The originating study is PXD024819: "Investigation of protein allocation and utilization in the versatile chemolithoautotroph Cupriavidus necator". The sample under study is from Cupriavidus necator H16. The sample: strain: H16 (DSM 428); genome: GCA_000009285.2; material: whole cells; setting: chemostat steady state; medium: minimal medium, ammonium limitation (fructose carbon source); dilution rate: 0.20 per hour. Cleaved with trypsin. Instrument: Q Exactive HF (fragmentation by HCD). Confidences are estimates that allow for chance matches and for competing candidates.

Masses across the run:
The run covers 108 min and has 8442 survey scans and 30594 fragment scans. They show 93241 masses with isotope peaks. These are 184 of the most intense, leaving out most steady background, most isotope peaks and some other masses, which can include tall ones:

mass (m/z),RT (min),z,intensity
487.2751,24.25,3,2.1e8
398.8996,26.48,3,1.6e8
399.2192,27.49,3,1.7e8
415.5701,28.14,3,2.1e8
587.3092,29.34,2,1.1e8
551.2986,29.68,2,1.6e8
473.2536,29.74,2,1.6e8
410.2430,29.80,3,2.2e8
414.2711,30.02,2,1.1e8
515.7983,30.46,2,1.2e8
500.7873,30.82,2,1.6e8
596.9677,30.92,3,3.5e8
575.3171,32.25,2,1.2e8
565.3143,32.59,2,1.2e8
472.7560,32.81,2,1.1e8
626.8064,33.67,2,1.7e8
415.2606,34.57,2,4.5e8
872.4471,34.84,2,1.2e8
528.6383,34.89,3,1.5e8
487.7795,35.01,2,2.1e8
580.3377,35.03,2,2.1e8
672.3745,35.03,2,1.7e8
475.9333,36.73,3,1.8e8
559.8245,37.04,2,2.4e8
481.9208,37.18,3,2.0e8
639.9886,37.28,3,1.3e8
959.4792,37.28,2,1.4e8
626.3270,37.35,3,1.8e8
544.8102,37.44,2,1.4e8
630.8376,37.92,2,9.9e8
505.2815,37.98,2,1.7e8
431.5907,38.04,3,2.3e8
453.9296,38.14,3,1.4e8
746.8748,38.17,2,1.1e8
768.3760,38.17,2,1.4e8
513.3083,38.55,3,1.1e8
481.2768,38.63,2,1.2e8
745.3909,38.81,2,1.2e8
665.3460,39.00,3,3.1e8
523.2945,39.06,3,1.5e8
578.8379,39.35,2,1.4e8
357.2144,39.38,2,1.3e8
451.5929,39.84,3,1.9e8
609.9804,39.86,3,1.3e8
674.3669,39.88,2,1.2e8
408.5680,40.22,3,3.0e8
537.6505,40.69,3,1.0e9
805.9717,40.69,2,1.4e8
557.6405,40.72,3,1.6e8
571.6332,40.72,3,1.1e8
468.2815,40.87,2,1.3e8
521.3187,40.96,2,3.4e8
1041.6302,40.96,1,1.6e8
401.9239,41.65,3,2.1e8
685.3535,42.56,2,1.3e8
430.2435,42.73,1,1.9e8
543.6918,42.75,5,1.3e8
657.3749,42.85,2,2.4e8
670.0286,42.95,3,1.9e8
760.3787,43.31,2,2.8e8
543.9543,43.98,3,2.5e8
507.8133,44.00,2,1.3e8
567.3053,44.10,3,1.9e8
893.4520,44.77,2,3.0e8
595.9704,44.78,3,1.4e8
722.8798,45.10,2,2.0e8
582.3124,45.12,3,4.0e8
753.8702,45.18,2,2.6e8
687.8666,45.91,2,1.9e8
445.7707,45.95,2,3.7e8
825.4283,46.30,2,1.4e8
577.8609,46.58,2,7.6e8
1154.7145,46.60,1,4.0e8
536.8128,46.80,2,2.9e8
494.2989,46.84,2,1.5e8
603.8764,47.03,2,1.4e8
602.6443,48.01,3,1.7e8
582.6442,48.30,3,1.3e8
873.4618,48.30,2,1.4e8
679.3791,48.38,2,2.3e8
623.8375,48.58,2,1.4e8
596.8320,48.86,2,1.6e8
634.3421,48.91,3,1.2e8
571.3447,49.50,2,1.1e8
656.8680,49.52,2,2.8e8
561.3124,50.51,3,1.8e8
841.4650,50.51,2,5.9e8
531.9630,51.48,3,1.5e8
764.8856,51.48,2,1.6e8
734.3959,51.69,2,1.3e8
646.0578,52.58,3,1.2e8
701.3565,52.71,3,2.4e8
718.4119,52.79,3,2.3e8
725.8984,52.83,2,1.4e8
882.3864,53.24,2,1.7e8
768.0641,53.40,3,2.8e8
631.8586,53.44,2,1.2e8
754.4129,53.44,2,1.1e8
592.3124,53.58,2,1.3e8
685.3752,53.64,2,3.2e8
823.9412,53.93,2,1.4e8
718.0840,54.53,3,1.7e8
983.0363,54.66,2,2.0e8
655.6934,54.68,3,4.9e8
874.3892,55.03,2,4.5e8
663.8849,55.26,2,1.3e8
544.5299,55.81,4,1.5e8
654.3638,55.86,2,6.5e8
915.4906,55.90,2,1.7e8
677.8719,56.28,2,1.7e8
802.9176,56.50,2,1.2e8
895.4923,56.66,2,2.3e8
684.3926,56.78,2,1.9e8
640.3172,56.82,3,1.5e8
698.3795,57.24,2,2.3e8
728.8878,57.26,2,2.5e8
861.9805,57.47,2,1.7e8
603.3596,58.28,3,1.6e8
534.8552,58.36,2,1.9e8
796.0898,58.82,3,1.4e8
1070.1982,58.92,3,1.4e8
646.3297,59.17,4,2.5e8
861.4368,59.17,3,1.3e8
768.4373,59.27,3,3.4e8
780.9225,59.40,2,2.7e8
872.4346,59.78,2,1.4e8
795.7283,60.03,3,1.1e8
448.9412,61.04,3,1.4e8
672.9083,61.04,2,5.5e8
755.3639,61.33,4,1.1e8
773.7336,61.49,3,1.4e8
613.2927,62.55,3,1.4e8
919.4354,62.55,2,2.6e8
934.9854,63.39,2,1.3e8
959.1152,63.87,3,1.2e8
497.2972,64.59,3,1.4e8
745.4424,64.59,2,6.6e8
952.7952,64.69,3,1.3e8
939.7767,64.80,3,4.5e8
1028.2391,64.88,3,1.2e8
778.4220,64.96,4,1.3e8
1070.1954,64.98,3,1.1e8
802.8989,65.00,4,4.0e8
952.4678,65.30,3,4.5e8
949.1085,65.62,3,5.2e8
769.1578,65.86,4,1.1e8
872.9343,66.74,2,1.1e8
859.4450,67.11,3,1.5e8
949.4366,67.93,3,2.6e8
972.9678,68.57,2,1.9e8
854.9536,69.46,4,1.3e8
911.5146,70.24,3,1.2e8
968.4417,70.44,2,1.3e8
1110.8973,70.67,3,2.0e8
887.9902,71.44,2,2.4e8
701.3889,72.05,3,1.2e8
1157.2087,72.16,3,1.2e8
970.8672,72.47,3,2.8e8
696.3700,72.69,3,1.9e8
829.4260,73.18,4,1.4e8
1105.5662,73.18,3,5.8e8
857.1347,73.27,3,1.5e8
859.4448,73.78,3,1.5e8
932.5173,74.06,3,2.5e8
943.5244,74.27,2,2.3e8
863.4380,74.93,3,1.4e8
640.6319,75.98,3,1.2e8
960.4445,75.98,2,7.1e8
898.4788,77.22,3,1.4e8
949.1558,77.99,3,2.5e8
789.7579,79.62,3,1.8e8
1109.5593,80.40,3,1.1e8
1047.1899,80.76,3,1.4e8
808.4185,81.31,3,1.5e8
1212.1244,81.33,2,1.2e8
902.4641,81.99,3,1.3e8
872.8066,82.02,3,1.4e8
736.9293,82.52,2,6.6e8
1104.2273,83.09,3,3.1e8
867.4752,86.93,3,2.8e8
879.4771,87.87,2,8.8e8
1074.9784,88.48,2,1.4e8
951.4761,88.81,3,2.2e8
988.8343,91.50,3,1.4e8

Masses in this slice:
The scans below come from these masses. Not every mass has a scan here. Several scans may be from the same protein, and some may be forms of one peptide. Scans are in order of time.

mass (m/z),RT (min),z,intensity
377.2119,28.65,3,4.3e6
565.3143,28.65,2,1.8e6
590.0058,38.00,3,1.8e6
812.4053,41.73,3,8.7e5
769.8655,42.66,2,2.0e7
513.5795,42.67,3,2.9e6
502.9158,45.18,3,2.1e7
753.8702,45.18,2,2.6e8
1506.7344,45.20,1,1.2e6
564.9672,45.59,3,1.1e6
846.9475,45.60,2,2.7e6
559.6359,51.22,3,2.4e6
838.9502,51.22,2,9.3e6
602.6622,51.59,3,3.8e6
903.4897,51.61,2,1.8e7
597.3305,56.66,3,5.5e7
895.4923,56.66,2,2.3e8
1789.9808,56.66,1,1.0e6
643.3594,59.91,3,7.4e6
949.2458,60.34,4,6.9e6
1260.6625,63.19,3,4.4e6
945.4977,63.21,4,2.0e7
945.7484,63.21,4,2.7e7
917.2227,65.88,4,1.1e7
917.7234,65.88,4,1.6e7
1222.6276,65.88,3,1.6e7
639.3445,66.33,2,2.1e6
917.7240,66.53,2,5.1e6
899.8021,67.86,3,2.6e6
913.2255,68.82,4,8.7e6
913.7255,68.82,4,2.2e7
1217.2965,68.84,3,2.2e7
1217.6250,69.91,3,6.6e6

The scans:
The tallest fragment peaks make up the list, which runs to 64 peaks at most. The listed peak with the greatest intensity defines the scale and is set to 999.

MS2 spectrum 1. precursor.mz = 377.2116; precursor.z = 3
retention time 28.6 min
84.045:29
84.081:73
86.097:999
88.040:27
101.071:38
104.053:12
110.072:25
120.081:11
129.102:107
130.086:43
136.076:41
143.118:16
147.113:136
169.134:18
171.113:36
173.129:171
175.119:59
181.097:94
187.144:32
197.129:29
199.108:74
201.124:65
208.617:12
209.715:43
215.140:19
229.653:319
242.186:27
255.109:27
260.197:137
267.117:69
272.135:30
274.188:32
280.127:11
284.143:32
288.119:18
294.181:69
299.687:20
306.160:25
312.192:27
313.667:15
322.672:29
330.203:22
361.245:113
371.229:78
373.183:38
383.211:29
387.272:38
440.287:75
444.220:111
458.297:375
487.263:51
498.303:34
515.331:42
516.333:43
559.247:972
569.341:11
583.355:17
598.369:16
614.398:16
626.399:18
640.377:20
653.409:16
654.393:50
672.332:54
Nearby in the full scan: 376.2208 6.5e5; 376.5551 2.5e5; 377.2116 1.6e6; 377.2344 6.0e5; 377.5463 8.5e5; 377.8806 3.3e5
Marked peaks: 84.08: imm. K-17, 86.10: imm. L/I, 88.04: a(1), 129.10: y(1)-18, 130.09: y(1)-17, 147.11: y(1), 171.11: int PT-28, 181.10: int PT-18, 187.14: int TL-28, 197.13: int TL-18, 199.11: int PT, 215.14: int TL, 229.65: y(4)^2, 242.19: y(2)-18, 255.11: b(2)-17, 260.20: y(2), 272.14: b(2), 280.13: b(5)^2, 288.12: int TAD, 294.18: int IPT-18, 312.19: int IPT, 361.25: y(3), 373.18: b(3), 440.29: y(4)-18, 444.22: b(4), 458.30: y(4), 559.25: b(5), 672.33: b(6)
Peptide candidates:
  DRTADIPTLK	very high, 99%

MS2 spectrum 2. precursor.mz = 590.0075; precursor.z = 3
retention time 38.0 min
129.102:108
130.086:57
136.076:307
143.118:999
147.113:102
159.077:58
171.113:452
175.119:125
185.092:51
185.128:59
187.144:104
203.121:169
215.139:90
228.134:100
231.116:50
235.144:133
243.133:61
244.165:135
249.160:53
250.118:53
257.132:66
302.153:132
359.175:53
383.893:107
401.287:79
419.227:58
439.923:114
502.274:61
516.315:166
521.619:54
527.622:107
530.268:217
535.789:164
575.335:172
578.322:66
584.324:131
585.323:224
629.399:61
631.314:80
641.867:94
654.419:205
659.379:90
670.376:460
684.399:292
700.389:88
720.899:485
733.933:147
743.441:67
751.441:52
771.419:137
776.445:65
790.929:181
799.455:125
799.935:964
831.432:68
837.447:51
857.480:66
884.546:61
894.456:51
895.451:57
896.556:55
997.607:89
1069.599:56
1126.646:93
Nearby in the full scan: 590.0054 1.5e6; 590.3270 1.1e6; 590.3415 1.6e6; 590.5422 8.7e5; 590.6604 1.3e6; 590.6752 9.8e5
Marked peaks: 129.10: y(1)-18, 130.09: y(1)-17, 143.12: a(2), 147.11: y(1), 171.11: b(2), 228.13: int VGA, 302.15: b(3), 359.18: int MVGA, 654.42: y(6), 684.40: y(13)^2, 733.93: y(14)^2, 799.46: y(15)^2, 896.56: y(8), 997.61: y(9), 1126.65: y(10)
Peptide candidates:
  AVMVGAIETNKPPVTLK	very high, 99%

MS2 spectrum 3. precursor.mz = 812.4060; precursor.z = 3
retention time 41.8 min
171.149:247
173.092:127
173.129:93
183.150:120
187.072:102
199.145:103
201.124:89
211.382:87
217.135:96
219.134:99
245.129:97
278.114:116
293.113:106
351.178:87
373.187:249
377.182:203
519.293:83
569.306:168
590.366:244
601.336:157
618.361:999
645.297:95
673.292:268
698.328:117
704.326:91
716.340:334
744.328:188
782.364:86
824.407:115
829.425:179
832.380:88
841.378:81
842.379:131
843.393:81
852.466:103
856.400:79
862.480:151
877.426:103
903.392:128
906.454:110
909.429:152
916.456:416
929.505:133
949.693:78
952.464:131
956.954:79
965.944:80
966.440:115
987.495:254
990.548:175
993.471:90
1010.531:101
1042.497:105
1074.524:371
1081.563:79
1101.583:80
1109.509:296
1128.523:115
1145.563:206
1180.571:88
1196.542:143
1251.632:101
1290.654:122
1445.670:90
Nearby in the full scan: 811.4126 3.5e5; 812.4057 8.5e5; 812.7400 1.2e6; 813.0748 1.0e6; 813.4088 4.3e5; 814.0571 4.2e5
Marked peaks: 187.07: int GE, 201.12: y(2)-18, 217.14: int PF-28, 219.13: y(2), 245.13: int PF, 278.11: int NY, 351.18: int GGHV, 373.19: int PFQ, 377.18: int NYV, 519.29: b(4), 569.31: y(6), 590.37: a(5), 601.34: b(5)-17, 618.36: b(5), 698.33: y(7)-18, 716.34: y(7), 829.43: y(8), 862.48: b(7), 877.43: y(19)-64^2, 909.43: y(19)^2, 916.46: y(9), 987.50: y(10), 990.55: b(8), 1010.53: y(11)-64, 1074.52: y(11), 1081.56: y(12)-64, 1145.56: y(12), 1290.65: b(12), 1445.67: y(16)
Peptide candidates:
  KINYVPFQGGGEASASIM[Oxidation]GGHVTV	very high, 99%

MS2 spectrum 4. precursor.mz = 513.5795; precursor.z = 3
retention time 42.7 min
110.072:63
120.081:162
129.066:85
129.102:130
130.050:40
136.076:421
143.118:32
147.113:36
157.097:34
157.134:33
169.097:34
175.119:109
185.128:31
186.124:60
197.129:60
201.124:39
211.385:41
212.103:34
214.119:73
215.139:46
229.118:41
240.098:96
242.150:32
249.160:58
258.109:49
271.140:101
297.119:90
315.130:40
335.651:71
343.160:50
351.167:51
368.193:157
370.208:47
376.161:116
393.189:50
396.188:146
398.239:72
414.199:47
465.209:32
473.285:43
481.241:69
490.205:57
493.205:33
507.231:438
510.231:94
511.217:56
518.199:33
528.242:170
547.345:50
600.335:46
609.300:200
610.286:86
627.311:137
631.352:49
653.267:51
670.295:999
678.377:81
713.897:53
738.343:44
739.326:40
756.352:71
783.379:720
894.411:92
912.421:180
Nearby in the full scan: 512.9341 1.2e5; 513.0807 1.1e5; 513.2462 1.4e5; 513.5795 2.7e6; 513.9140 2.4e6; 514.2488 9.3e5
Marked peaks: 129.10: int GV-28, 136.08: imm. Y, 157.10: int GV, 175.12: y(1), 186.12: int VN-28, 201.12: int VE-28, 214.12: int VN, 229.12: int VE, 240.10: b(2)-18, 258.11: b(2), 271.14: int GVN, 297.12: b(3)-18, 315.13: b(3), 335.65: y(4)^2, 343.16: int NVE, 370.21: int GVNV, 376.16: y(2)-17, 393.19: y(2), 396.19: b(4)-18, 414.20: b(4), 490.21: y(3)-17, 507.23: y(3), 510.23: b(5)-18, 511.22: b(5)-17, 528.24: b(5), 609.30: b(6)-18, 610.29: b(6)-17, 627.31: b(6), 653.27: y(4)-17, 670.30: y(4), 738.34: b(7)-18, 739.33: b(7)-17, 756.35: b(7), 783.38: y(5), 894.41: y(6)-18, 912.42: y(6)
Peptide candidates:
  EQGVNVEIYNW[Dioxidation]R	high, 90%

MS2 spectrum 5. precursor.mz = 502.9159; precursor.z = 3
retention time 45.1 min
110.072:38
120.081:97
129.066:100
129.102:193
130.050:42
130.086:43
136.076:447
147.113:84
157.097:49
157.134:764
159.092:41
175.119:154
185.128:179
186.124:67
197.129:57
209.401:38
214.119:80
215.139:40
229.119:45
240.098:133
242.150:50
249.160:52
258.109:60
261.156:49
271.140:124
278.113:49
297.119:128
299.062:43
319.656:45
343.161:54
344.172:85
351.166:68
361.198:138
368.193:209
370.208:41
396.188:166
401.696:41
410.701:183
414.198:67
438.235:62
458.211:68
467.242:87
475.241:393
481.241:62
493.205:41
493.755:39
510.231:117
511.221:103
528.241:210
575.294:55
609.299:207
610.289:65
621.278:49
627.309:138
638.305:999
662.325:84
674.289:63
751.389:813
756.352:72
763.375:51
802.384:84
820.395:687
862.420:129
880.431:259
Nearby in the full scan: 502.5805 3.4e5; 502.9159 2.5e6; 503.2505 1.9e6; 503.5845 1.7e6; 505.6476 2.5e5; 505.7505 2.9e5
Compared with scan 4, the neutral mass is about 31.99 Da lighter. Shared peaks include that scan's b(2), b(4), b(5), b(6), b(7) and y(1). Moved by the same mass, divided by the ion's charge: that scan's y(2) to 361.20, y(3) to 475.24, y(4) to 638.31, y(4)^2 to 319.66, y(5) to 751.39.
Marked peaks: 129.10: int GV-28, 136.08: imm. Y, 157.10: int GV, 159.09: imm. W, 175.12: y(1), 186.12: int VN-28, 214.12: int VN, 229.12: int VE, 240.10: b(2)-18, 258.11: b(2), 271.14: int GVN, 278.11: int YN, 297.12: b(3)-18, 319.66: y(4)^2, 343.16: int NVE, 344.17: y(2)-17, 361.20: y(2), 370.21: int GVNV, 396.19: b(4)-18, 414.20: b(4), 458.21: y(3)-17, 475.24: y(3), 510.23: b(5)-18, 528.24: b(5), 609.30: b(6)-18, 610.29: b(6)-17, 621.28: y(4)-17, 627.31: b(6), 638.31: y(4), 751.39: y(5), 756.35: b(7), 862.42: y(6)-18, 880.43: y(6)
Peptide candidates:
  EQGVNVEIYNWR	very high, 99%

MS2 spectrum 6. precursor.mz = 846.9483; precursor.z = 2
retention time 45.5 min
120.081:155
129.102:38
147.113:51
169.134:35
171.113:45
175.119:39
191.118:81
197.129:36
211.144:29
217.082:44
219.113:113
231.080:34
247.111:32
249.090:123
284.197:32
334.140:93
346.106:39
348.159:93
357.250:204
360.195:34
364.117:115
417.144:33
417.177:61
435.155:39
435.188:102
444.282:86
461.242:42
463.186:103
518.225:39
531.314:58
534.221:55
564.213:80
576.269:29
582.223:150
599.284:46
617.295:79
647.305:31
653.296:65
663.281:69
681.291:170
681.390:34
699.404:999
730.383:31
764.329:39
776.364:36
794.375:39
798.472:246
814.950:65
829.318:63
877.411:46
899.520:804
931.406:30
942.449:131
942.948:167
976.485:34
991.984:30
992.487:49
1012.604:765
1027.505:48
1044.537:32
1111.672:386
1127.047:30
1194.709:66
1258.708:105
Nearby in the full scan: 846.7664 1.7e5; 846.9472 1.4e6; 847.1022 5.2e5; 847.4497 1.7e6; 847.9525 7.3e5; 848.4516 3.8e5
Marked peaks: 120.08: imm. F, 129.10: y(1)-18, 147.11: y(1), 169.13: int VP-28, 191.12: a(2), 197.13: int VP, 211.14: int PI, 217.08: int DT, 219.11: b(2), 231.08: int TM[Oxidation]-18, 247.11: int M[Oxidation]V, 249.09: int TM[Oxidation], 334.14: b(3), 346.11: int DTM[Oxidation]-18, 348.16: int TM[Oxidation]V, 357.25: y(3), 360.20: int M[Oxidation]VI, 364.12: int DTM[Oxidation], 417.18: b(4)-18, 435.16: int ADTM[Oxidation], 435.19: b(4), 444.28: y(4), 461.24: int TM[Oxidation]VI, 463.19: int DTM[Oxidation]V, 518.23: b(5)-64, 531.31: y(5), 564.21: b(5)-18, 582.22: b(5), 617.30: b(6)-64, 653.30: a(6), 663.28: b(6)-18, 681.29: b(6), 681.39: y(7)-18, 699.40: y(7), 776.36: b(7)-18, 794.38: b(7), 798.47: y(8), 814.95: parent-64^2, 877.41: b(8)-18, 899.52: y(9), 976.49: b(9)-18, 1012.60: y(10), 1111.67: y(11), 1194.71: y(12)-64, 1258.71: y(12)
Peptide candidates:
  FADTM[Oxidation]VITVPASSPIK	very high, 99%

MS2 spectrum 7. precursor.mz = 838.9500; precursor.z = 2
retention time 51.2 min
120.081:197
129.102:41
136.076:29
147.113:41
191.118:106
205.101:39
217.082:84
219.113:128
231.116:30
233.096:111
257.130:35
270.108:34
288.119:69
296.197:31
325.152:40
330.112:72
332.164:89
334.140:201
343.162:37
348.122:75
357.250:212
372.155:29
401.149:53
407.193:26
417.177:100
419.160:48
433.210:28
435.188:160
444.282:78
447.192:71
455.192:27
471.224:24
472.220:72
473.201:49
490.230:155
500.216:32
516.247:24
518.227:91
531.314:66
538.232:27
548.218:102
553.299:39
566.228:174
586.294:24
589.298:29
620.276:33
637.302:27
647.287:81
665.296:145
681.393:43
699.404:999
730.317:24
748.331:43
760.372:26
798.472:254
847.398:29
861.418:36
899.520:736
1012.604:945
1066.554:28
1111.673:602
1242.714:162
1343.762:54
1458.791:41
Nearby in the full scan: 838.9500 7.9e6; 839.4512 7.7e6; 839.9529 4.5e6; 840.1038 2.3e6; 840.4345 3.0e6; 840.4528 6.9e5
Compared with scan 6, this peptide measures about 16.00 Da lighter. The peaks in common include that scan's y(3), y(4), y(5), y(7), y(8), y(9), y(10) and y(11). Moved by the same mass: that scan's b(5) to 566.23, b(6) to 665.30, y(12) to 1242.71.
Marked peaks: 120.08: imm. F, 129.10: y(1)-18, 147.11: y(1), 191.12: a(2), 205.10: int TM-28, 217.08: int DT, 219.11: b(2), 231.12: int MV, 233.10: int TM, 270.11: int ADT-18, 288.12: int ADT, 330.11: int DTM-18, 332.16: int TMV, 334.14: b(3), 343.16: int PASS, 348.12: int DTM, 357.25: y(3), 407.19: a(4), 417.18: b(4)-18, 419.16: int ADTM, 435.19: b(4), 444.28: y(4), 447.19: int DTMV, 531.31: y(5), 538.23: a(5), 548.22: b(5)-18, 553.30: int PASSPI, 566.23: b(5), 637.30: a(6), 647.29: b(6)-18, 665.30: b(6), 681.39: y(7)-18, 699.40: y(7), 760.37: b(7)-18, 798.47: y(8), 861.42: b(8)-18, 899.52: y(9), 1012.60: y(10), 1111.67: y(11), 1242.71: y(12), 1343.76: y(13), 1458.79: y(14)
Peptide candidates:
  FADTMVITVPASSPIK	very high, 99%

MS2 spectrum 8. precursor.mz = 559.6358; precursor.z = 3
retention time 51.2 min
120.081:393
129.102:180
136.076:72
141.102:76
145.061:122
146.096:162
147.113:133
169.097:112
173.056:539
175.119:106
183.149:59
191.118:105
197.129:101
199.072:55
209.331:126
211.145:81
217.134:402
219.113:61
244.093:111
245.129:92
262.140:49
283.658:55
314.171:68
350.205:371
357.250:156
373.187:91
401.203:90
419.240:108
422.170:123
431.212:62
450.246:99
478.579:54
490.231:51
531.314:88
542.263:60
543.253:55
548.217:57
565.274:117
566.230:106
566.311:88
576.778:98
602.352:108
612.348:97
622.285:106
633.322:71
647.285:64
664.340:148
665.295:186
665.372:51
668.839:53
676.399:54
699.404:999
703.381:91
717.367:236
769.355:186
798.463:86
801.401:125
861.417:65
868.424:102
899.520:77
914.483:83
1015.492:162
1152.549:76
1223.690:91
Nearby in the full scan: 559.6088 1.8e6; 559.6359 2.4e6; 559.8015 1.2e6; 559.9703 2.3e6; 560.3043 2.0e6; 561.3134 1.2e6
Same neutral mass as scan 7, at another charge and at about the same time. Recurring here: that scan's b(2), b(5), b(6), y(1), y(3), y(5), y(7) and y(9).
Marked peaks: 120.08: imm. F, 129.10: y(1)-18, 147.11: y(1), 191.12: a(2), 219.11: b(2), 350.21: y(7)^2, 357.25: y(3), 531.31: y(5), 548.22: b(5)-18, 566.23: b(5), 602.35: y(6), 647.29: b(6)-18, 665.30: b(6), 699.40: y(7), 861.42: b(8)-18, 899.52: y(9)
Peptide candidates:
  FADTMVITVPASSPIK	very high, 99%

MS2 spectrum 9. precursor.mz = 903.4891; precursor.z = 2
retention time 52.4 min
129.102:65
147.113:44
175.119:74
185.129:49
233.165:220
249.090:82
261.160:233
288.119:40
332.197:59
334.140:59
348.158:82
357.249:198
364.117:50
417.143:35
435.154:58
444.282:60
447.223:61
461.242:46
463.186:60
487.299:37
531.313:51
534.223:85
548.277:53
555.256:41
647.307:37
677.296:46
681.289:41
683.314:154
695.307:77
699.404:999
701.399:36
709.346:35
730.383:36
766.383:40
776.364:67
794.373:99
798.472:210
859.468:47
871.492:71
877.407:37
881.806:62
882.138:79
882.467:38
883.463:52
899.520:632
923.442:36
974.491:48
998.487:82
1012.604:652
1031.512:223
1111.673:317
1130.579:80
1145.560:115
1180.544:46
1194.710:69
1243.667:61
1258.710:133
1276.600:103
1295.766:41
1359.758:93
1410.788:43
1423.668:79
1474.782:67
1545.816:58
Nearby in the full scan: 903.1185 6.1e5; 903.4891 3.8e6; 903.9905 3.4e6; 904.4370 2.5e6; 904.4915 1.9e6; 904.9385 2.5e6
Compared with scan 6, this peptide measures about 113.08 Da heavier. Recurring here: that scan's y(4), y(5), y(7), y(8), y(9), y(10), y(11) and y(12). Moved by the same mass: that scan's b(2) to 332.20 (b(3) here), b(3) to 447.22 (b(4) here), b(4) to 548.28 (b(5) here), b(5) to 695.31 (b(6) here), b(6) to 794.37 (b(7) here).
Marked peaks: 129.10: y(1)-18, 147.11: y(1), 233.17: a(2), 249.09: int TM[Oxidation], 261.16: b(2), 288.12: int ADT, 332.20: b(3), 334.14: int FAD, 348.16: int TM[Oxidation]V, 357.25: y(3), 364.12: int DTM[Oxidation], 435.15: int ADTM[Oxidation], 444.28: y(4), 447.22: b(4), 461.24: int TM[Oxidation]VI, 463.19: int DTM[Oxidation]V, 531.31: y(5), 548.28: b(5), 677.30: b(6)-18, 695.31: b(6), 699.40: y(7), 766.38: a(7), 776.36: b(7)-18, 794.37: b(7), 798.47: y(8), 871.49: parent-64^2, 899.52: y(9), 1012.60: y(10), 1111.67: y(11), 1194.71: y(12)-64, 1258.71: y(12), 1295.77: y(13)-64, 1359.76: y(13), 1410.79: y(14)-64, 1474.78: y(14), 1545.82: y(15)
Peptide candidates:
  LFADTM[Oxidation]VITVPASSPIK	very high, 99%
Probably co-isolated: HAC[Carbamidomethyl]NLLDVDAAQGVLVGDSAVDVAAAR [z=3] - 175.12: y(1), 487.30: y(5), 701.40: y(7), 709.35: b(6), 859.47: y(9), 923.44: b(8), 974.49: y(10), 1031.51: y(11), 1130.58: y(12), 1180.54: b(11), 1243.67: y(13)

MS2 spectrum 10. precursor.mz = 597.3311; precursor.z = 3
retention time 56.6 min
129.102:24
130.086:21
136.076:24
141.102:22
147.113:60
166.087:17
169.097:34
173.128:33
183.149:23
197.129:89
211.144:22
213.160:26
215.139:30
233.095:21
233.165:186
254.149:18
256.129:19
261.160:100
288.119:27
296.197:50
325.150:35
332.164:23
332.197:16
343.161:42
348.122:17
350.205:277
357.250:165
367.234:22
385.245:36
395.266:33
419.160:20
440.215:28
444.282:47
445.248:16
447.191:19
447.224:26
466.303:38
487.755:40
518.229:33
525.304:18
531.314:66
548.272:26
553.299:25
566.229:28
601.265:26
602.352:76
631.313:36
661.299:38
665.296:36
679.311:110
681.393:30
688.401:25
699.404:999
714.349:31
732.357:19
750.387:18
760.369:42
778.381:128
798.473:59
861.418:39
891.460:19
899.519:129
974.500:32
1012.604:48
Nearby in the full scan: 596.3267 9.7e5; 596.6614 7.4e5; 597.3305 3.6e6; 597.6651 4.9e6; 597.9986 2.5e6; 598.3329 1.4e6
Compared with scan 9, the neutral mass is about 15.99 Da lighter. Recurring here: that scan's y(1), y(3), y(4), y(5), y(7), y(8), y(9) and y(10). Moved by the same mass: scan 9's b(6) to 679.31, b(7) to 778.38.
Marked peaks: 129.10: y(1)-18, 130.09: y(1)-17, 141.10: int PA-28, 147.11: y(1), 169.10: int PA, 183.15: int PI-28, 197.13: int VP, 211.14: int PI, 213.16: int VI, 215.14: int IT, 233.10: int TM, 233.17: a(2), 256.13: int PAS, 261.16: b(2), 288.12: int ADT, 332.16: int TMV, 332.20: b(3), 343.16: int PASS, 348.12: int DTM, 350.21: y(7)^2, 357.25: y(3), 419.16: int ADTM, 440.22: int PASSP, 444.28: y(4), 445.25: int TMVI, 447.19: int DTMV, 447.22: b(4), 531.31: y(5), 548.27: b(5), 553.30: int PASSPI, 602.35: y(6), 661.30: b(6)-18, 679.31: b(6), 681.39: y(7)-18, 699.40: y(7), 750.39: a(7), 760.37: b(7)-18, 778.38: b(7), 798.47: y(8), 891.46: b(8), 899.52: y(9), 974.50: b(9)-18, 1012.60: y(10)
Peptide candidates:
  LFADTMVITVPASSPIK	very high, 99%

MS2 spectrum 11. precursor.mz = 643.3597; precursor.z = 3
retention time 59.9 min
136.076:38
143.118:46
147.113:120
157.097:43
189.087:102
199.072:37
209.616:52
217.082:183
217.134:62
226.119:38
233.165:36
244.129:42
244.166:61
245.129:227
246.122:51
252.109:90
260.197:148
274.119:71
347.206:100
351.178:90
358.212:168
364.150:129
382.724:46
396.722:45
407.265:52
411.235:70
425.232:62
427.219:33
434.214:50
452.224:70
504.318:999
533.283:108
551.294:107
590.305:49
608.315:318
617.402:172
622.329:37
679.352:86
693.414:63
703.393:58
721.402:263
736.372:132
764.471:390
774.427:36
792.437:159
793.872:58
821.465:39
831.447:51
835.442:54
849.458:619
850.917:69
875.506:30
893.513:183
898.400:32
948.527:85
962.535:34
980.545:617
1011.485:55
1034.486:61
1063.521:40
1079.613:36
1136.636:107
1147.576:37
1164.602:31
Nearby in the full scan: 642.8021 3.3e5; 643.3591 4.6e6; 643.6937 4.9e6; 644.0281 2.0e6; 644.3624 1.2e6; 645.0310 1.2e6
Marked peaks: 147.11: y(1), 157.10: int VG, 189.09: int SE-28, 199.07: int SE-18, 217.08: int SE, 217.13: int PF-28, 226.12: int GVS-18, 244.13: int GVS, 245.13: int PF, 252.11: b(3), 260.20: y(2), 351.18: b(4), 358.21: int FLP, 364.15: int SEF, 396.72: b(9)^2, 407.27: y(3), 425.23: b(10)^2, 434.21: b(5)-18, 452.22: b(5), 504.32: y(4), 533.28: b(6)-18, 551.29: b(6), 590.31: b(7)-18, 608.32: b(7), 617.40: y(5), 703.39: b(8)-18, 721.40: b(8), 764.47: y(6), 774.43: b(9)-18, 792.44: b(9), 821.47: a(10), 831.45: b(10)-18, 849.46: b(10), 875.51: y(7)-18, 893.51: y(7), 948.53: b(11), 962.54: y(8)-18, 980.55: y(8), 1079.61: y(9), 1136.64: y(10), 1164.60: b(13)
Peptide candidates:
  GGHVTVGIAGVSEFLPFIK	very high, 99%

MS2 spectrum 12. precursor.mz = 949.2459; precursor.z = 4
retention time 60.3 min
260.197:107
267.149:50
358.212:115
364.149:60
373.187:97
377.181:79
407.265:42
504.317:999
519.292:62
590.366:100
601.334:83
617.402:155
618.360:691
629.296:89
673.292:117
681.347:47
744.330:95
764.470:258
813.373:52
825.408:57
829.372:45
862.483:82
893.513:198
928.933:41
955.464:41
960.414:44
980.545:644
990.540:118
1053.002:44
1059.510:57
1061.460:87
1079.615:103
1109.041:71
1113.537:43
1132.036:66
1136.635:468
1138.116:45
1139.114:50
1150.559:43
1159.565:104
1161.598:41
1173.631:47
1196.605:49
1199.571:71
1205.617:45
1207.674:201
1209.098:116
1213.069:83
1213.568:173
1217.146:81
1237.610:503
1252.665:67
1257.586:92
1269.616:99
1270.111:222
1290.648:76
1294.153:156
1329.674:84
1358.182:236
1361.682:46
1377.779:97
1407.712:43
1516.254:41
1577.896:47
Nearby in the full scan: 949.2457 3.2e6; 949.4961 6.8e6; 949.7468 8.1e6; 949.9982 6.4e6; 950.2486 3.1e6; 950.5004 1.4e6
Relative to scan 3, this peptide measures about 1358.76 Da heavier. The peaks in common include that scan's b(4), b(5), b(7), b(8) and b(12). Moved by the same mass: scan 3's y(2) to 1577.90 (y(15) here).
Marked peaks: 260.20: y(2), 358.21: b(6)^2, 364.15: int SEF, 373.19: int PFQ, 377.18: int NYV, 407.27: y(3), 504.32: y(4), 519.29: b(4), 590.37: a(5), 601.33: b(5)-17, 617.40: y(5), 618.36: b(5), 681.35: b(13)^2, 764.47: y(6), 825.41: b(25)^3, 862.48: b(7), 893.51: y(7), 980.55: y(8), 990.54: b(8), 1059.51: b(21)^2, 1079.62: y(9), 1109.04: b(22)^2, 1136.64: y(10), 1138.12: y(22)^2, 1150.56: b(23)-18^2, 1159.57: b(23)^2, 1161.60: b(11), 1173.63: y(23)^2, 1207.67: y(11), 1209.10: b(24)^2, 1217.15: y(24)^2, 1237.61: b(25)^2, 1252.67: y(25)^2, 1290.65: b(12), 1294.15: b(26)^2, 1329.67: b(27)^2, 1358.18: b(28)^2, 1361.68: b(13), 1377.78: y(13), 1407.71: b(29)^2, 1577.90: y(15)
Peptide candidates:
  KINYVPFQGGGEASASIM[Oxidation]GGHVTVGIAGVSEFLPFIK	very high, 99%

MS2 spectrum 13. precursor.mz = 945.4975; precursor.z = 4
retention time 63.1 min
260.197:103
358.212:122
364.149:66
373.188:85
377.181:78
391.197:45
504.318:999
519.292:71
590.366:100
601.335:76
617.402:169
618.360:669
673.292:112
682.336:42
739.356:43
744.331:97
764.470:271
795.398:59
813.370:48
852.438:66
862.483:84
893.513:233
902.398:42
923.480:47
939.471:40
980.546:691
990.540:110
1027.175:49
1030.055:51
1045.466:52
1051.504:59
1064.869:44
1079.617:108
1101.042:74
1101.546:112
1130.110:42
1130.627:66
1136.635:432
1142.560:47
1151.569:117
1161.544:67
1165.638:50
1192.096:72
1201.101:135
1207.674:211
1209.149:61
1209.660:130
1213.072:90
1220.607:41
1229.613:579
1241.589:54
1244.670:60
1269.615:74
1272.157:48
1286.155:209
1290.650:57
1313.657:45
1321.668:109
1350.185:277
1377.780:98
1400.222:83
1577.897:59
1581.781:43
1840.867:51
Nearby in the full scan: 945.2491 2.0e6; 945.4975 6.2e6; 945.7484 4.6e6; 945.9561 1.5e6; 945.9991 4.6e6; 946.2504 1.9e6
Marked peaks: 260.20: y(2), 358.21: b(6)^2, 364.15: int SEF, 373.19: int PFQ, 377.18: int NYV, 391.20: int INY, 504.32: y(4), 519.29: b(4), 590.37: a(5), 601.34: b(5)-17, 617.40: y(5), 618.36: b(5), 764.47: y(6), 862.48: b(7), 893.51: y(7), 980.55: y(8), 990.54: b(8), 1030.06: y(20)^2, 1051.50: b(21)^2, 1079.62: y(9), 1101.04: b(22)^2, 1101.55: b(22)^2+i, 1130.11: y(22)^2, 1136.64: y(10), 1142.56: b(23)-18^2, 1151.57: b(23)^2, 1165.64: y(23)^2, 1192.10: b(24)-18^2, 1201.10: b(24)^2, 1207.67: y(11), 1209.15: y(24)^2, 1209.66: y(24)^2+i, 1220.61: b(25)-18^2, 1229.61: b(25)^2, 1244.67: y(25)^2, 1286.16: b(26)^2, 1290.65: b(12), 1321.67: b(27)^2, 1350.19: b(28)^2, 1377.78: y(13), 1577.90: y(15)
Peptide candidates:
  KINYVPFQGGGEASASIMGGHVTVGIAGVSEFLPFIK selected as M+1	very high, 99%

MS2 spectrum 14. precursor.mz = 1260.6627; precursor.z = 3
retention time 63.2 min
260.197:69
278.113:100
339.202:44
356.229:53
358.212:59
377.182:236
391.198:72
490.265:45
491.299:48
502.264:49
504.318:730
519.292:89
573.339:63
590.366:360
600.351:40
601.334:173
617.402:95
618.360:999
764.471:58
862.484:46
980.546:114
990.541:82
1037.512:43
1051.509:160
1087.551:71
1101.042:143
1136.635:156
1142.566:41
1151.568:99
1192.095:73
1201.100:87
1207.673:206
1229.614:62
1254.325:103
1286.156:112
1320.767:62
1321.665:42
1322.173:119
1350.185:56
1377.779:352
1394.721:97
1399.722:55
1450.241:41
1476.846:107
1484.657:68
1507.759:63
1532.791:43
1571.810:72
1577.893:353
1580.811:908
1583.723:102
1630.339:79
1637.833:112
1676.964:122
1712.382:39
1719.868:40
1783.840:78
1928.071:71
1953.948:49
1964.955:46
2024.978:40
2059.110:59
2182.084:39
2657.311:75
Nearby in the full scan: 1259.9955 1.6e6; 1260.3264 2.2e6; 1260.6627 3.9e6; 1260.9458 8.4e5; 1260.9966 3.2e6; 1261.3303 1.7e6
Marked peaks: 260.20: y(2), 278.11: int NY, 339.20: b(3)-17, 356.23: b(3), 358.21: b(6)^2, 377.18: int NYV, 391.20: int INY, 490.27: int INYV, 491.30: a(4), 502.26: b(4)-17, 504.32: y(4), 519.29: b(4), 590.37: a(5), 600.35: b(5)-18, 601.33: b(5)-17, 617.40: y(5), 618.36: b(5), 764.47: y(6), 862.48: b(7), 980.55: y(8), 990.54: b(8), 1051.51: b(21)^2, 1087.55: b(10)-17, 1101.04: b(22)^2, 1136.64: y(10), 1142.57: b(23)-18^2, 1151.57: b(23)^2, 1192.10: b(24)-18^2, 1201.10: b(24)^2, 1207.67: y(11), 1229.61: b(25)^2, 1254.33: parent-17^3, 1286.16: b(26)^2, 1320.77: y(12), 1321.67: b(27)^2, 1322.17: b(27)^2+i, 1350.19: b(28)^2, 1377.78: y(13), 1394.72: y(29)^2, 1399.72: b(29)^2, 1450.24: y(30)-17^2, 1476.85: y(14), 1507.76: b(31)^2, 1571.81: y(32)-18^2, 1577.89: y(15), 1580.81: y(32)^2, 1630.34: y(33)^2, 1637.83: b(33)^2, 1676.96: y(16), 1719.87: b(17), 1928.07: y(19), 1964.96: b(20), 2059.11: y(20)
Peptide candidates:
  KINYVPFQGGGEASASIMGGHVTVGIAGVSEFLPFIK selected as M+2	very high, 99%

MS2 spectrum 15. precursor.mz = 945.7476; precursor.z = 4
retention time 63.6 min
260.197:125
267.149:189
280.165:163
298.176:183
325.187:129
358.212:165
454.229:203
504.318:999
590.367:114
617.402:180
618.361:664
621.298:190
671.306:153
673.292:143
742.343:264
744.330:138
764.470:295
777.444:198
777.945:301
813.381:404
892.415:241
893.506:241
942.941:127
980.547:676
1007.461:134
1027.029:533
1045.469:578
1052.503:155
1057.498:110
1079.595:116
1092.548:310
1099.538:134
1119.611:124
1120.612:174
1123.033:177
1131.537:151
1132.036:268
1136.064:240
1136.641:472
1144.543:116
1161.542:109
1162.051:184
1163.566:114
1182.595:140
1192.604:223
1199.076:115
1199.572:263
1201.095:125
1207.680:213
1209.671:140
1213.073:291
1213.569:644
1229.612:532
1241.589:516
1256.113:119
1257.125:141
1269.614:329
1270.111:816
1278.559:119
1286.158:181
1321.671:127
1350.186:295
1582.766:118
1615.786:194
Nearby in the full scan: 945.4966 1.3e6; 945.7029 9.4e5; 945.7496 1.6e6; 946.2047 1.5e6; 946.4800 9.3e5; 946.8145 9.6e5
Marked peaks: 260.20: y(2), 358.21: b(6)^2, 504.32: y(4), 590.37: a(5), 617.40: y(5), 618.36: b(5), 764.47: y(6), 893.51: y(7), 980.55: y(8), 1119.61: y(10)-17, 1120.61: y(10)-17+i, 1136.64: y(10), 1192.60: b(24)-17^2, 1201.10: b(24)^2, 1207.68: y(11), 1229.61: b(25)^2, 1286.16: b(26)^2, 1321.67: b(27)^2, 1350.19: b(28)^2
Peptide candidates:
  KINYVPFQGGGEASASIMGGHVTVGIAGVSEFLPFIK selected as M+2	high, 90%

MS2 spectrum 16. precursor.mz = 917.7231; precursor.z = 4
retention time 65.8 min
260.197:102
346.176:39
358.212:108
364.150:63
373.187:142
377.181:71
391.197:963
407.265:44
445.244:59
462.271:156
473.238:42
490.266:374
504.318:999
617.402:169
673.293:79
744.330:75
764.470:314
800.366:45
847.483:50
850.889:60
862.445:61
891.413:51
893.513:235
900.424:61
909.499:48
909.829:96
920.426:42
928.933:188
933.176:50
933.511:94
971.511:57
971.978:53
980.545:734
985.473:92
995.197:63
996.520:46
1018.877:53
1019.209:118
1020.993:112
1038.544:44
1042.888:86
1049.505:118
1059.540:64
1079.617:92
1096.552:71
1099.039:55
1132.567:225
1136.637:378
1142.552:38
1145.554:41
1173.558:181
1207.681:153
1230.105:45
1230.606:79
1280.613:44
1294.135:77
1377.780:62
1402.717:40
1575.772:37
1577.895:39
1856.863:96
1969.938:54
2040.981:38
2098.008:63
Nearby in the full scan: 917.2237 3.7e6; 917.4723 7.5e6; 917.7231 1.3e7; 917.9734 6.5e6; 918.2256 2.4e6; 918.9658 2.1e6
Marked peaks: 260.20: y(2), 358.21: int FLP, 364.15: int SEF, 373.19: b(3)-18, 377.18: int NYV, 391.20: b(3), 407.27: y(3), 462.27: a(4), 473.24: b(4)-17, 490.27: b(4), 504.32: y(4), 617.40: y(5), 764.47: y(6), 862.45: b(7), 893.51: y(7), 980.55: y(8), 1059.54: y(32)^3, 1079.62: y(9), 1136.64: y(10), 1173.56: b(24)^2, 1207.68: y(11), 1230.11: b(25)^2, 1230.61: b(25)^2+i, 1294.14: b(27)^2, 1377.78: y(13), 1402.72: y(29)^2, 1577.90: y(15)
Peptide candidates:
  INYVPFQGGGEASASIM[Oxidation]GGHVTVGIAGVSEFLPFIK selected as M+2	high, 90%

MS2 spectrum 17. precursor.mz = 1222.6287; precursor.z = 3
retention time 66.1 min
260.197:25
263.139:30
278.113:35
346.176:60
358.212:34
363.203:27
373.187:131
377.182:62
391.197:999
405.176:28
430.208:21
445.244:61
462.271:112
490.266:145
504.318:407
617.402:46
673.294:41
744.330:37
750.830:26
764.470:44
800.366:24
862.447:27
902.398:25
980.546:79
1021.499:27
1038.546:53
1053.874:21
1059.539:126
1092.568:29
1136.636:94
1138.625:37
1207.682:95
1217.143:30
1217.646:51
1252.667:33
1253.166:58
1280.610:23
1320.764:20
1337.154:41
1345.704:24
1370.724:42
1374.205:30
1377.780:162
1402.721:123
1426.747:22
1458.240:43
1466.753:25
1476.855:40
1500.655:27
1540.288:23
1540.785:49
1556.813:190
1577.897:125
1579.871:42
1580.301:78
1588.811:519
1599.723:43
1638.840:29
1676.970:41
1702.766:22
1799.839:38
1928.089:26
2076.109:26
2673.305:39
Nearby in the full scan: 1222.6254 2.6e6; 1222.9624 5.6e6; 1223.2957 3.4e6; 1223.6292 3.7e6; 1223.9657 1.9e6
Compared with scan 12, this peptide measures about 128.09 Da lighter. Shared peaks include that scan's y(6), y(8), y(10), y(11), y(13), y(15), y(24)^2 and y(25)^2. Moved by the same mass: scan 12's b(4) to 391.20 (b(3) here), b(5) to 490.27 (b(4) here), b(8) to 862.45 (b(7) here).
Marked peaks: 260.20: y(2), 263.14: int YV, 278.11: int NY, 358.21: int FLP, 363.20: a(3), 373.19: b(3)-18, 377.18: int NYV, 391.20: b(3), 430.21: int PFQG, 462.27: a(4), 490.27: b(4), 504.32: y(4), 617.40: y(5), 764.47: y(6), 862.45: b(7), 980.55: y(8), 1092.57: y(33)^3, 1136.64: y(10), 1207.68: y(11), 1217.14: y(24)^2, 1217.65: y(24)^2+i, 1252.67: y(25)^2, 1253.17: y(25)^2+i, 1320.76: y(12), 1345.70: y(27)^2, 1370.72: y(29)-64^2, 1374.21: y(28)^2, 1377.78: y(13), 1402.72: y(29)^2, 1458.24: y(30)-17^2, 1466.75: y(30)^2, 1476.86: y(14), 1540.29: y(31)^2, 1540.79: y(31)^2+i, 1556.81: y(32)-64^2, 1577.90: y(15), 1580.30: y(32)-17^2, 1588.81: y(32)^2, 1676.97: y(16), 1928.09: y(19)
Peptide candidates:
  INYVPFQGGGEASASIM[Oxidation]GGHVTVGIAGVSEFLPFIK	very high, 99%

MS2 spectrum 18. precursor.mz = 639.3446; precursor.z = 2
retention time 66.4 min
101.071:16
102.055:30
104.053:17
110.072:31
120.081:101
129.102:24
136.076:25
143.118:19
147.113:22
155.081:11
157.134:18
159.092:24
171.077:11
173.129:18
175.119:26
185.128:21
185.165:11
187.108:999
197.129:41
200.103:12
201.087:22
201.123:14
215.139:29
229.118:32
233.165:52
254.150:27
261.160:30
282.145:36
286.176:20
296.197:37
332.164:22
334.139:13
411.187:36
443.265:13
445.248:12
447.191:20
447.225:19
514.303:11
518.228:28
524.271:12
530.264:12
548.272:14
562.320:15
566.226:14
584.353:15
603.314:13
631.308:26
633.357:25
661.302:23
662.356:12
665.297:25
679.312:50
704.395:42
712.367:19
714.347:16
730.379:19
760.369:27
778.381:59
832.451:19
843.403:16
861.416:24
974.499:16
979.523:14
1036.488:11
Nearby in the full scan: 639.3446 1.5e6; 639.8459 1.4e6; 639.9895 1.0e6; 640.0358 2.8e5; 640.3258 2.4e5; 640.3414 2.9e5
Compared with scan 10, the neutral mass is about 512.30 Da lighter. Shared peaks include that scan's b(2), b(4), b(5), b(6) and b(7). Moved by the same mass: that scan's y(7) to 187.11 (y(2) here), y(8) to 286.18 (y(3) here).
Marked peaks: 104.05: imm. M, 120.08: imm. F, 173.13: int TV-28, 187.11: y(2), 197.13: int VP, 201.12: int TV, 215.14: int IT, 233.17: a(2), 261.16: b(2), 286.18: y(3), 332.16: int TMV, 334.14: int FAD, 445.25: int TMVI, 447.19: int DTMV, 447.23: b(4), 530.26: b(5)-18, 548.27: b(5), 661.30: b(6)-18, 679.31: b(6), 760.37: b(7)-18, 778.38: b(7), 974.50: b(9)-18
Peptide candidates:
  LFADTMVITVPA	very high, 99%

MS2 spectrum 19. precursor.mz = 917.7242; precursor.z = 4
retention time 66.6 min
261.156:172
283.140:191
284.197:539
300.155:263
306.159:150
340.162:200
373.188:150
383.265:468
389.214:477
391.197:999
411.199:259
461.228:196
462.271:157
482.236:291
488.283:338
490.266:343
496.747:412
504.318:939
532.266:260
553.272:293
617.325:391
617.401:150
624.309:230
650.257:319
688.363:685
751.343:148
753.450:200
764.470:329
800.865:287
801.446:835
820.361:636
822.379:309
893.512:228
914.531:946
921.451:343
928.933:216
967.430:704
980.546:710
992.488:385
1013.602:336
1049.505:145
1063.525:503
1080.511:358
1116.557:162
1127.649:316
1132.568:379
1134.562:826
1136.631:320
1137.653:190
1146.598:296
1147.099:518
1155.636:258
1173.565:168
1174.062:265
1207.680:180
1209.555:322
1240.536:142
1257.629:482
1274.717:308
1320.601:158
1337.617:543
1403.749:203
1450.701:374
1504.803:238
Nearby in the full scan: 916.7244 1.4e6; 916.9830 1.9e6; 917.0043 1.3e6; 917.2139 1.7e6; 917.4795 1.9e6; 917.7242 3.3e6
Marked peaks: 373.19: b(3)-18, 391.20: b(3), 462.27: a(4), 490.27: b(4), 504.32: y(4), 617.40: y(5), 764.47: y(6), 893.51: y(7), 980.55: y(8), 1136.63: y(10), 1173.57: b(24)^2, 1174.06: b(24)^2+i, 1207.68: y(11)
Peptide candidates:
  INYVPFQGGGEASASIM[Oxidation]GGHVTVGIAGVSEFLPFIK selected as M+2	high, 85%

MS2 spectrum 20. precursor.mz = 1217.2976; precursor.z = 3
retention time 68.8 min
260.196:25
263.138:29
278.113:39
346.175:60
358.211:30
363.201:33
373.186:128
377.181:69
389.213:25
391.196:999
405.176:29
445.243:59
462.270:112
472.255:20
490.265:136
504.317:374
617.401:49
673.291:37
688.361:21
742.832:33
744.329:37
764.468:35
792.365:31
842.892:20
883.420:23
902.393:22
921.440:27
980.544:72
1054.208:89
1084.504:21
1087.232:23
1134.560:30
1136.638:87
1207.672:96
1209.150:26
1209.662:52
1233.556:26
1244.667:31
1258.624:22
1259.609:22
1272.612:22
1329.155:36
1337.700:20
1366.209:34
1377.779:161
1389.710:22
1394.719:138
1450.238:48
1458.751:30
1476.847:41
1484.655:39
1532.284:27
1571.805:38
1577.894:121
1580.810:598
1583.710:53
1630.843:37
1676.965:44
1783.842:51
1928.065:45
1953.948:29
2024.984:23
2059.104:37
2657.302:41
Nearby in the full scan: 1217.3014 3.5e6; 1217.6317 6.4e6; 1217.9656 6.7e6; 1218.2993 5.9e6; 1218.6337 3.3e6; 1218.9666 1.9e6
Compared with scan 17, the neutral mass is about 15.99 Da lighter. Shared peaks include that scan's y(8), y(10), y(11), y(13), y(14), y(15), y(16) and y(19). Shifted by that mass, divided by the ion's charge: that scan's y(24)^2 to 1209.15, y(25)^2 to 1244.67, y(27)^2 to 1337.70, y(28)^2 to 1366.21, y(29)^2 to 1394.72.
Marked peaks: 260.20: y(2), 263.14: int YV, 278.11: int NY, 358.21: int FLP, 363.20: a(3), 373.19: b(3)-18, 377.18: int NYV, 391.20: b(3), 462.27: a(4), 472.26: b(4)-18, 490.27: b(4), 504.32: y(4), 617.40: y(5), 764.47: y(6), 980.54: y(8), 1087.23: y(33)^3, 1136.64: y(10), 1207.67: y(11), 1209.15: y(24)^2, 1209.66: y(24)^2+i, 1244.67: y(25)^2, 1337.70: y(27)^2, 1366.21: y(28)^2, 1377.78: y(13), 1394.72: y(29)^2, 1450.24: y(30)-17^2, 1458.75: y(30)^2, 1476.85: y(14), 1532.28: y(31)^2, 1571.81: y(32)-18^2, 1577.89: y(15), 1580.81: y(32)^2, 1676.97: y(16), 1928.07: y(19), 2059.10: y(20)
Peptide candidates:
  INYVPFQGGGEASASIMGGHVTVGIAGVSEFLPFIK	very high, 99%

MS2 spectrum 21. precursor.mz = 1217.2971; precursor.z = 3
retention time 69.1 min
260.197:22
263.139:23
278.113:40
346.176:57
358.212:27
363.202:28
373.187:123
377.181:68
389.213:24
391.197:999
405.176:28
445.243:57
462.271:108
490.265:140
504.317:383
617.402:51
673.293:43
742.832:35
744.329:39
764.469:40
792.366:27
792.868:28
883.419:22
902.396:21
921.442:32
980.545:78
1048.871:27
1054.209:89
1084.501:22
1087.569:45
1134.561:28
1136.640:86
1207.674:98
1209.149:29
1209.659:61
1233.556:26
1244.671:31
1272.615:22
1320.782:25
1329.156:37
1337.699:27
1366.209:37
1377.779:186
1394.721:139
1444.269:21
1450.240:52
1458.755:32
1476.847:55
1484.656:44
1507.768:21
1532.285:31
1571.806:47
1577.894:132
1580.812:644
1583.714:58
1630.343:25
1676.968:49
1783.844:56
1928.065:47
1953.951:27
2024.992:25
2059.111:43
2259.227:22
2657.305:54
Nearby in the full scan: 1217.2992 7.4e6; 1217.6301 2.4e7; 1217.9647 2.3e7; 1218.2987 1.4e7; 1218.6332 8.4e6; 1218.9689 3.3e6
Same precursor as scan 20 and at about the same time. Recurring here: scan 20's y(24)^2, y(25)^2, y(27)^2, y(28)^2, y(29)^2, y(30)^2, y(31)^2 and y(32)^2.
Marked peaks: 260.20: y(2), 263.14: int YV, 278.11: int NY, 358.21: int FLP, 363.20: a(3), 373.19: b(3)-18, 377.18: int NYV, 391.20: b(3), 462.27: a(4), 490.27: b(4), 504.32: y(4), 617.40: y(5), 764.47: y(6), 980.55: y(8), 1136.64: y(10), 1207.67: y(11), 1209.15: y(24)^2, 1209.66: y(24)^2+i, 1244.67: y(25)^2, 1337.70: y(27)^2, 1366.21: y(28)^2, 1377.78: y(13), 1394.72: y(29)^2, 1450.24: y(30)-17^2, 1458.76: y(30)^2, 1476.85: y(14), 1532.29: y(31)^2, 1571.81: y(32)-18^2, 1577.89: y(15), 1580.81: y(32)^2, 1630.34: y(33)^2, 1676.97: y(16), 1928.07: y(19), 2059.11: y(20), 2259.23: y(22)
Peptide candidates:
  INYVPFQGGGEASASIMGGHVTVGIAGVSEFLPFIK	very high, 99%

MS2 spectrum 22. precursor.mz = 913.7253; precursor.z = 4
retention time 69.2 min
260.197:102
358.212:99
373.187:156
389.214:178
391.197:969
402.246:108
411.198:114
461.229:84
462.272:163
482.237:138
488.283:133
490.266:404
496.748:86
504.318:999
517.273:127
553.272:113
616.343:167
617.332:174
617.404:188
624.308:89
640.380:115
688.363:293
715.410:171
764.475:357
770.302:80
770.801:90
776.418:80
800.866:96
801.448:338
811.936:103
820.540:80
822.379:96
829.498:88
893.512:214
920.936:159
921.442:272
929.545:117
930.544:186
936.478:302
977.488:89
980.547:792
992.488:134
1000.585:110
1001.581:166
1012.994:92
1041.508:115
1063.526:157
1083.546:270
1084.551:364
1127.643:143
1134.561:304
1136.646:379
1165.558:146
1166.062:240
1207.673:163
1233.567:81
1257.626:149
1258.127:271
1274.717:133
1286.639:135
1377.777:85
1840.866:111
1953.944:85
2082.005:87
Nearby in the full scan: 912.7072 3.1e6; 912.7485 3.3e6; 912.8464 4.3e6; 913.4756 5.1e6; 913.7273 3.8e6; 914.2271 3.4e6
Marked peaks: 260.20: y(2), 358.21: int FLP, 373.19: b(3)-18, 391.20: b(3), 462.27: a(4), 490.27: b(4), 504.32: y(4), 617.40: y(5), 764.48: y(6), 893.51: y(7), 980.55: y(8), 1165.56: b(24)^2, 1166.06: b(24)^2+i, 1207.67: y(11), 1257.63: b(26)^2, 1258.13: b(26)^2+i, 1377.78: y(13)
Peptide candidates:
  INYVPFQGGGEASASIMGGHVTVGIAGVSEFLPFIK selected as M+2	high, 90%

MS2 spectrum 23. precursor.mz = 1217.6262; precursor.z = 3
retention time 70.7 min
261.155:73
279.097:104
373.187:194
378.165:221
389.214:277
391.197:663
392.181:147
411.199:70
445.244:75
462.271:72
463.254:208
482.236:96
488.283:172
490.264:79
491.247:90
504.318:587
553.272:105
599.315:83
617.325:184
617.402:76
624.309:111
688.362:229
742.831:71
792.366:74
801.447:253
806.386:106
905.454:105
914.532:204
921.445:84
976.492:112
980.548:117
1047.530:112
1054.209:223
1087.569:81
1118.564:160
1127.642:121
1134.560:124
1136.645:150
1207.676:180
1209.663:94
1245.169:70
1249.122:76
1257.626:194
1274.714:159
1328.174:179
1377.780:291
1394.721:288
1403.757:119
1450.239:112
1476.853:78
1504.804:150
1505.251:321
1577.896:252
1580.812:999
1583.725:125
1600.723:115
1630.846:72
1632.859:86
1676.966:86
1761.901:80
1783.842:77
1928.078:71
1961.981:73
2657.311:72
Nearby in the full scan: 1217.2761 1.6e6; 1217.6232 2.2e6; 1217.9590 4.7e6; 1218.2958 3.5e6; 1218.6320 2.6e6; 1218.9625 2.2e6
Marked peaks: 373.19: b(3)-18, 391.20: b(3), 462.27: a(4), 490.26: b(4), 504.32: y(4), 617.40: y(5), 976.49: b(9), 980.55: y(8), 1136.65: y(10), 1207.68: y(11), 1249.12: b(26)-17^2, 1257.63: b(26)^2, 1377.78: y(13), 1394.72: y(29)^2, 1450.24: y(30)-17^2, 1476.85: y(14), 1577.90: y(15), 1580.81: y(32)^2, 1676.97: y(16), 1928.08: y(19)
Peptide candidates:
  INYVPFQGGGEASASIMGGHVTVGIAGVSEFLPFIK selected as M+1	high, 90%

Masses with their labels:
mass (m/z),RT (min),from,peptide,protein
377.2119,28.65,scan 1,DRTADIPTLK,"Probable extra-cytoplasmic solute receptor,putative component of transport system, tripartite tricarboxylate transport (TTT) family (Q0K5E7)"
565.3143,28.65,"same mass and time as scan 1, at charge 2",DRTADIPTLK,"Probable extra-cytoplasmic solute receptor,putative component of transport system, tripartite tricarboxylate transport (TTT) family (Q0K5E7)"
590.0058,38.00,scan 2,AVMVGAIETNKPPVTLK,"Probable extra-cytoplasmic solute receptor,putative component of transport system, tripartite tricarboxylate transport (TTT) family (Q0K5E7)"
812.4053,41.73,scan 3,KINYVPFQGGGEASASIM[Oxidation]GGHVTV,"Probable extra-cytoplasmic solute receptor,putative component of transport system, tripartite tricarboxylate transport (TTT) family (Q0K5E7)"
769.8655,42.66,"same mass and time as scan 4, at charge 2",EQGVNVEIYNW[Dioxidation]R,"Probable extra-cytoplasmic solute receptor,putative component of transport system, tripartite tricarboxylate transport (TTT) family (Q0K5E7)"
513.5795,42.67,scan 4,EQGVNVEIYNW[Dioxidation]R,"Probable extra-cytoplasmic solute receptor,putative component of transport system, tripartite tricarboxylate transport (TTT) family (Q0K5E7)"
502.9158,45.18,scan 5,EQGVNVEIYNWR,"Probable extra-cytoplasmic solute receptor,putative component of transport system, tripartite tricarboxylate transport (TTT) family (Q0K5E7)"
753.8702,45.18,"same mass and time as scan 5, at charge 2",EQGVNVEIYNWR,"Probable extra-cytoplasmic solute receptor,putative component of transport system, tripartite tricarboxylate transport (TTT) family (Q0K5E7)"
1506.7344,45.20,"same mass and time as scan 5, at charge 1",EQGVNVEIYNWR,"Probable extra-cytoplasmic solute receptor,putative component of transport system, tripartite tricarboxylate transport (TTT) family (Q0K5E7)"
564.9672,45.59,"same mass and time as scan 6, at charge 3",FADTM[Oxidation]VITVPASSPIK,"Probable extra-cytoplasmic solute receptor,putative component of transport system, tripartite tricarboxylate transport (TTT) family (Q0K5E7)"
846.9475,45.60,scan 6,FADTM[Oxidation]VITVPASSPIK,"Probable extra-cytoplasmic solute receptor,putative component of transport system, tripartite tricarboxylate transport (TTT) family (Q0K5E7)"
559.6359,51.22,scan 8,FADTMVITVPASSPIK,"Probable extra-cytoplasmic solute receptor,putative component of transport system, tripartite tricarboxylate transport (TTT) family (Q0K5E7)"
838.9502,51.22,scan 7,FADTMVITVPASSPIK,"Probable extra-cytoplasmic solute receptor,putative component of transport system, tripartite tricarboxylate transport (TTT) family (Q0K5E7)"
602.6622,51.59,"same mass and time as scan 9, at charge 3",LFADTM[Oxidation]VITVPASSPIK,"Probable extra-cytoplasmic solute receptor,putative component of transport system, tripartite tricarboxylate transport (TTT) family (Q0K5E7)"
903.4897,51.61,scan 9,LFADTM[Oxidation]VITVPASSPIK,"Probable extra-cytoplasmic solute receptor,putative component of transport system, tripartite tricarboxylate transport (TTT) family (Q0K5E7)"
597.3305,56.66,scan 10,LFADTMVITVPASSPIK,"Probable extra-cytoplasmic solute receptor,putative component of transport system, tripartite tricarboxylate transport (TTT) family (Q0K5E7)"
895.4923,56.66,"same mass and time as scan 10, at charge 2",LFADTMVITVPASSPIK,"Probable extra-cytoplasmic solute receptor,putative component of transport system, tripartite tricarboxylate transport (TTT) family (Q0K5E7)"
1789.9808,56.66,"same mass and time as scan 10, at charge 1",LFADTMVITVPASSPIK,"Probable extra-cytoplasmic solute receptor,putative component of transport system, tripartite tricarboxylate transport (TTT) family (Q0K5E7)"
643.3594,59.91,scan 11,GGHVTVGIAGVSEFLPFIK,"Probable extra-cytoplasmic solute receptor,putative component of transport system, tripartite tricarboxylate transport (TTT) family (Q0K5E7)"
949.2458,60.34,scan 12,KINYVPFQGGGEASASIM[Oxidation]GGHVTVGIAGVSEFLPFIK,"Probable extra-cytoplasmic solute receptor,putative component of transport system, tripartite tricarboxylate transport (TTT) family (Q0K5E7)"
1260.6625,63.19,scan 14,KINYVPFQGGGEASASIMGGHVTVGIAGVSEFLPFIK selected as M+2,"Probable extra-cytoplasmic solute receptor,putative component of transport system, tripartite tricarboxylate transport (TTT) family (Q0K5E7)"
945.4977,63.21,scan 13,KINYVPFQGGGEASASIMGGHVTVGIAGVSEFLPFIK selected as M+1,"Probable extra-cytoplasmic solute receptor,putative component of transport system, tripartite tricarboxylate transport (TTT) family (Q0K5E7)"
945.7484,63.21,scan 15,KINYVPFQGGGEASASIMGGHVTVGIAGVSEFLPFIK selected as M+2,"Probable extra-cytoplasmic solute receptor,putative component of transport system, tripartite tricarboxylate transport (TTT) family (Q0K5E7)"
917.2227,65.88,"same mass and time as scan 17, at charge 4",INYVPFQGGGEASASIM[Oxidation]GGHVTVGIAGVSEFLPFIK,"Probable extra-cytoplasmic solute receptor,putative component of transport system, tripartite tricarboxylate transport (TTT) family (Q0K5E7)"
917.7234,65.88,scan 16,INYVPFQGGGEASASIM[Oxidation]GGHVTVGIAGVSEFLPFIK selected as M+2,"Probable extra-cytoplasmic solute receptor,putative component of transport system, tripartite tricarboxylate transport (TTT) family (Q0K5E7)"
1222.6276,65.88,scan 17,INYVPFQGGGEASASIM[Oxidation]GGHVTVGIAGVSEFLPFIK,"Probable extra-cytoplasmic solute receptor,putative component of transport system, tripartite tricarboxylate transport (TTT) family (Q0K5E7)"
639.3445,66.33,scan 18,LFADTMVITVPA,"Probable extra-cytoplasmic solute receptor,putative component of transport system, tripartite tricarboxylate transport (TTT) family (Q0K5E7)"
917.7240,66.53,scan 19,INYVPFQGGGEASASIM[Oxidation]GGHVTVGIAGVSEFLPFIK selected as M+2,"Probable extra-cytoplasmic solute receptor,putative component of transport system, tripartite tricarboxylate transport (TTT) family (Q0K5E7)"
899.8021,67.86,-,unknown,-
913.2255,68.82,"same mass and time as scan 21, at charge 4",INYVPFQGGGEASASIMGGHVTVGIAGVSEFLPFIK,"Probable extra-cytoplasmic solute receptor,putative component of transport system, tripartite tricarboxylate transport (TTT) family (Q0K5E7)"
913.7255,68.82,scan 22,INYVPFQGGGEASASIMGGHVTVGIAGVSEFLPFIK selected as M+2,"Probable extra-cytoplasmic solute receptor,putative component of transport system, tripartite tricarboxylate transport (TTT) family (Q0K5E7)"
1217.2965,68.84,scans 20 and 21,INYVPFQGGGEASASIMGGHVTVGIAGVSEFLPFIK,"Probable extra-cytoplasmic solute receptor,putative component of transport system, tripartite tricarboxylate transport (TTT) family (Q0K5E7)"
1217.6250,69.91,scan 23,INYVPFQGGGEASASIMGGHVTVGIAGVSEFLPFIK selected as M+1,"Probable extra-cytoplasmic solute receptor,putative component of transport system, tripartite tricarboxylate transport (TTT) family (Q0K5E7)"

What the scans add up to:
- Scans 1, 2, 3, 4, 5, 6, 7, 8, 9, 10, 11, 12, 13, 14, 15, 16, 17, 18, 19, 20, 21, 22 and 23: 10 peptides of Probable extra-cytoplasmic solute receptor,putative component of transport system, tripartite tricarboxylate transport (TTT) family (H16_A3718, Q0K5E7). These scans cover residues 98-114, 122-138, 182-218 and 231-252 of its 322 residues.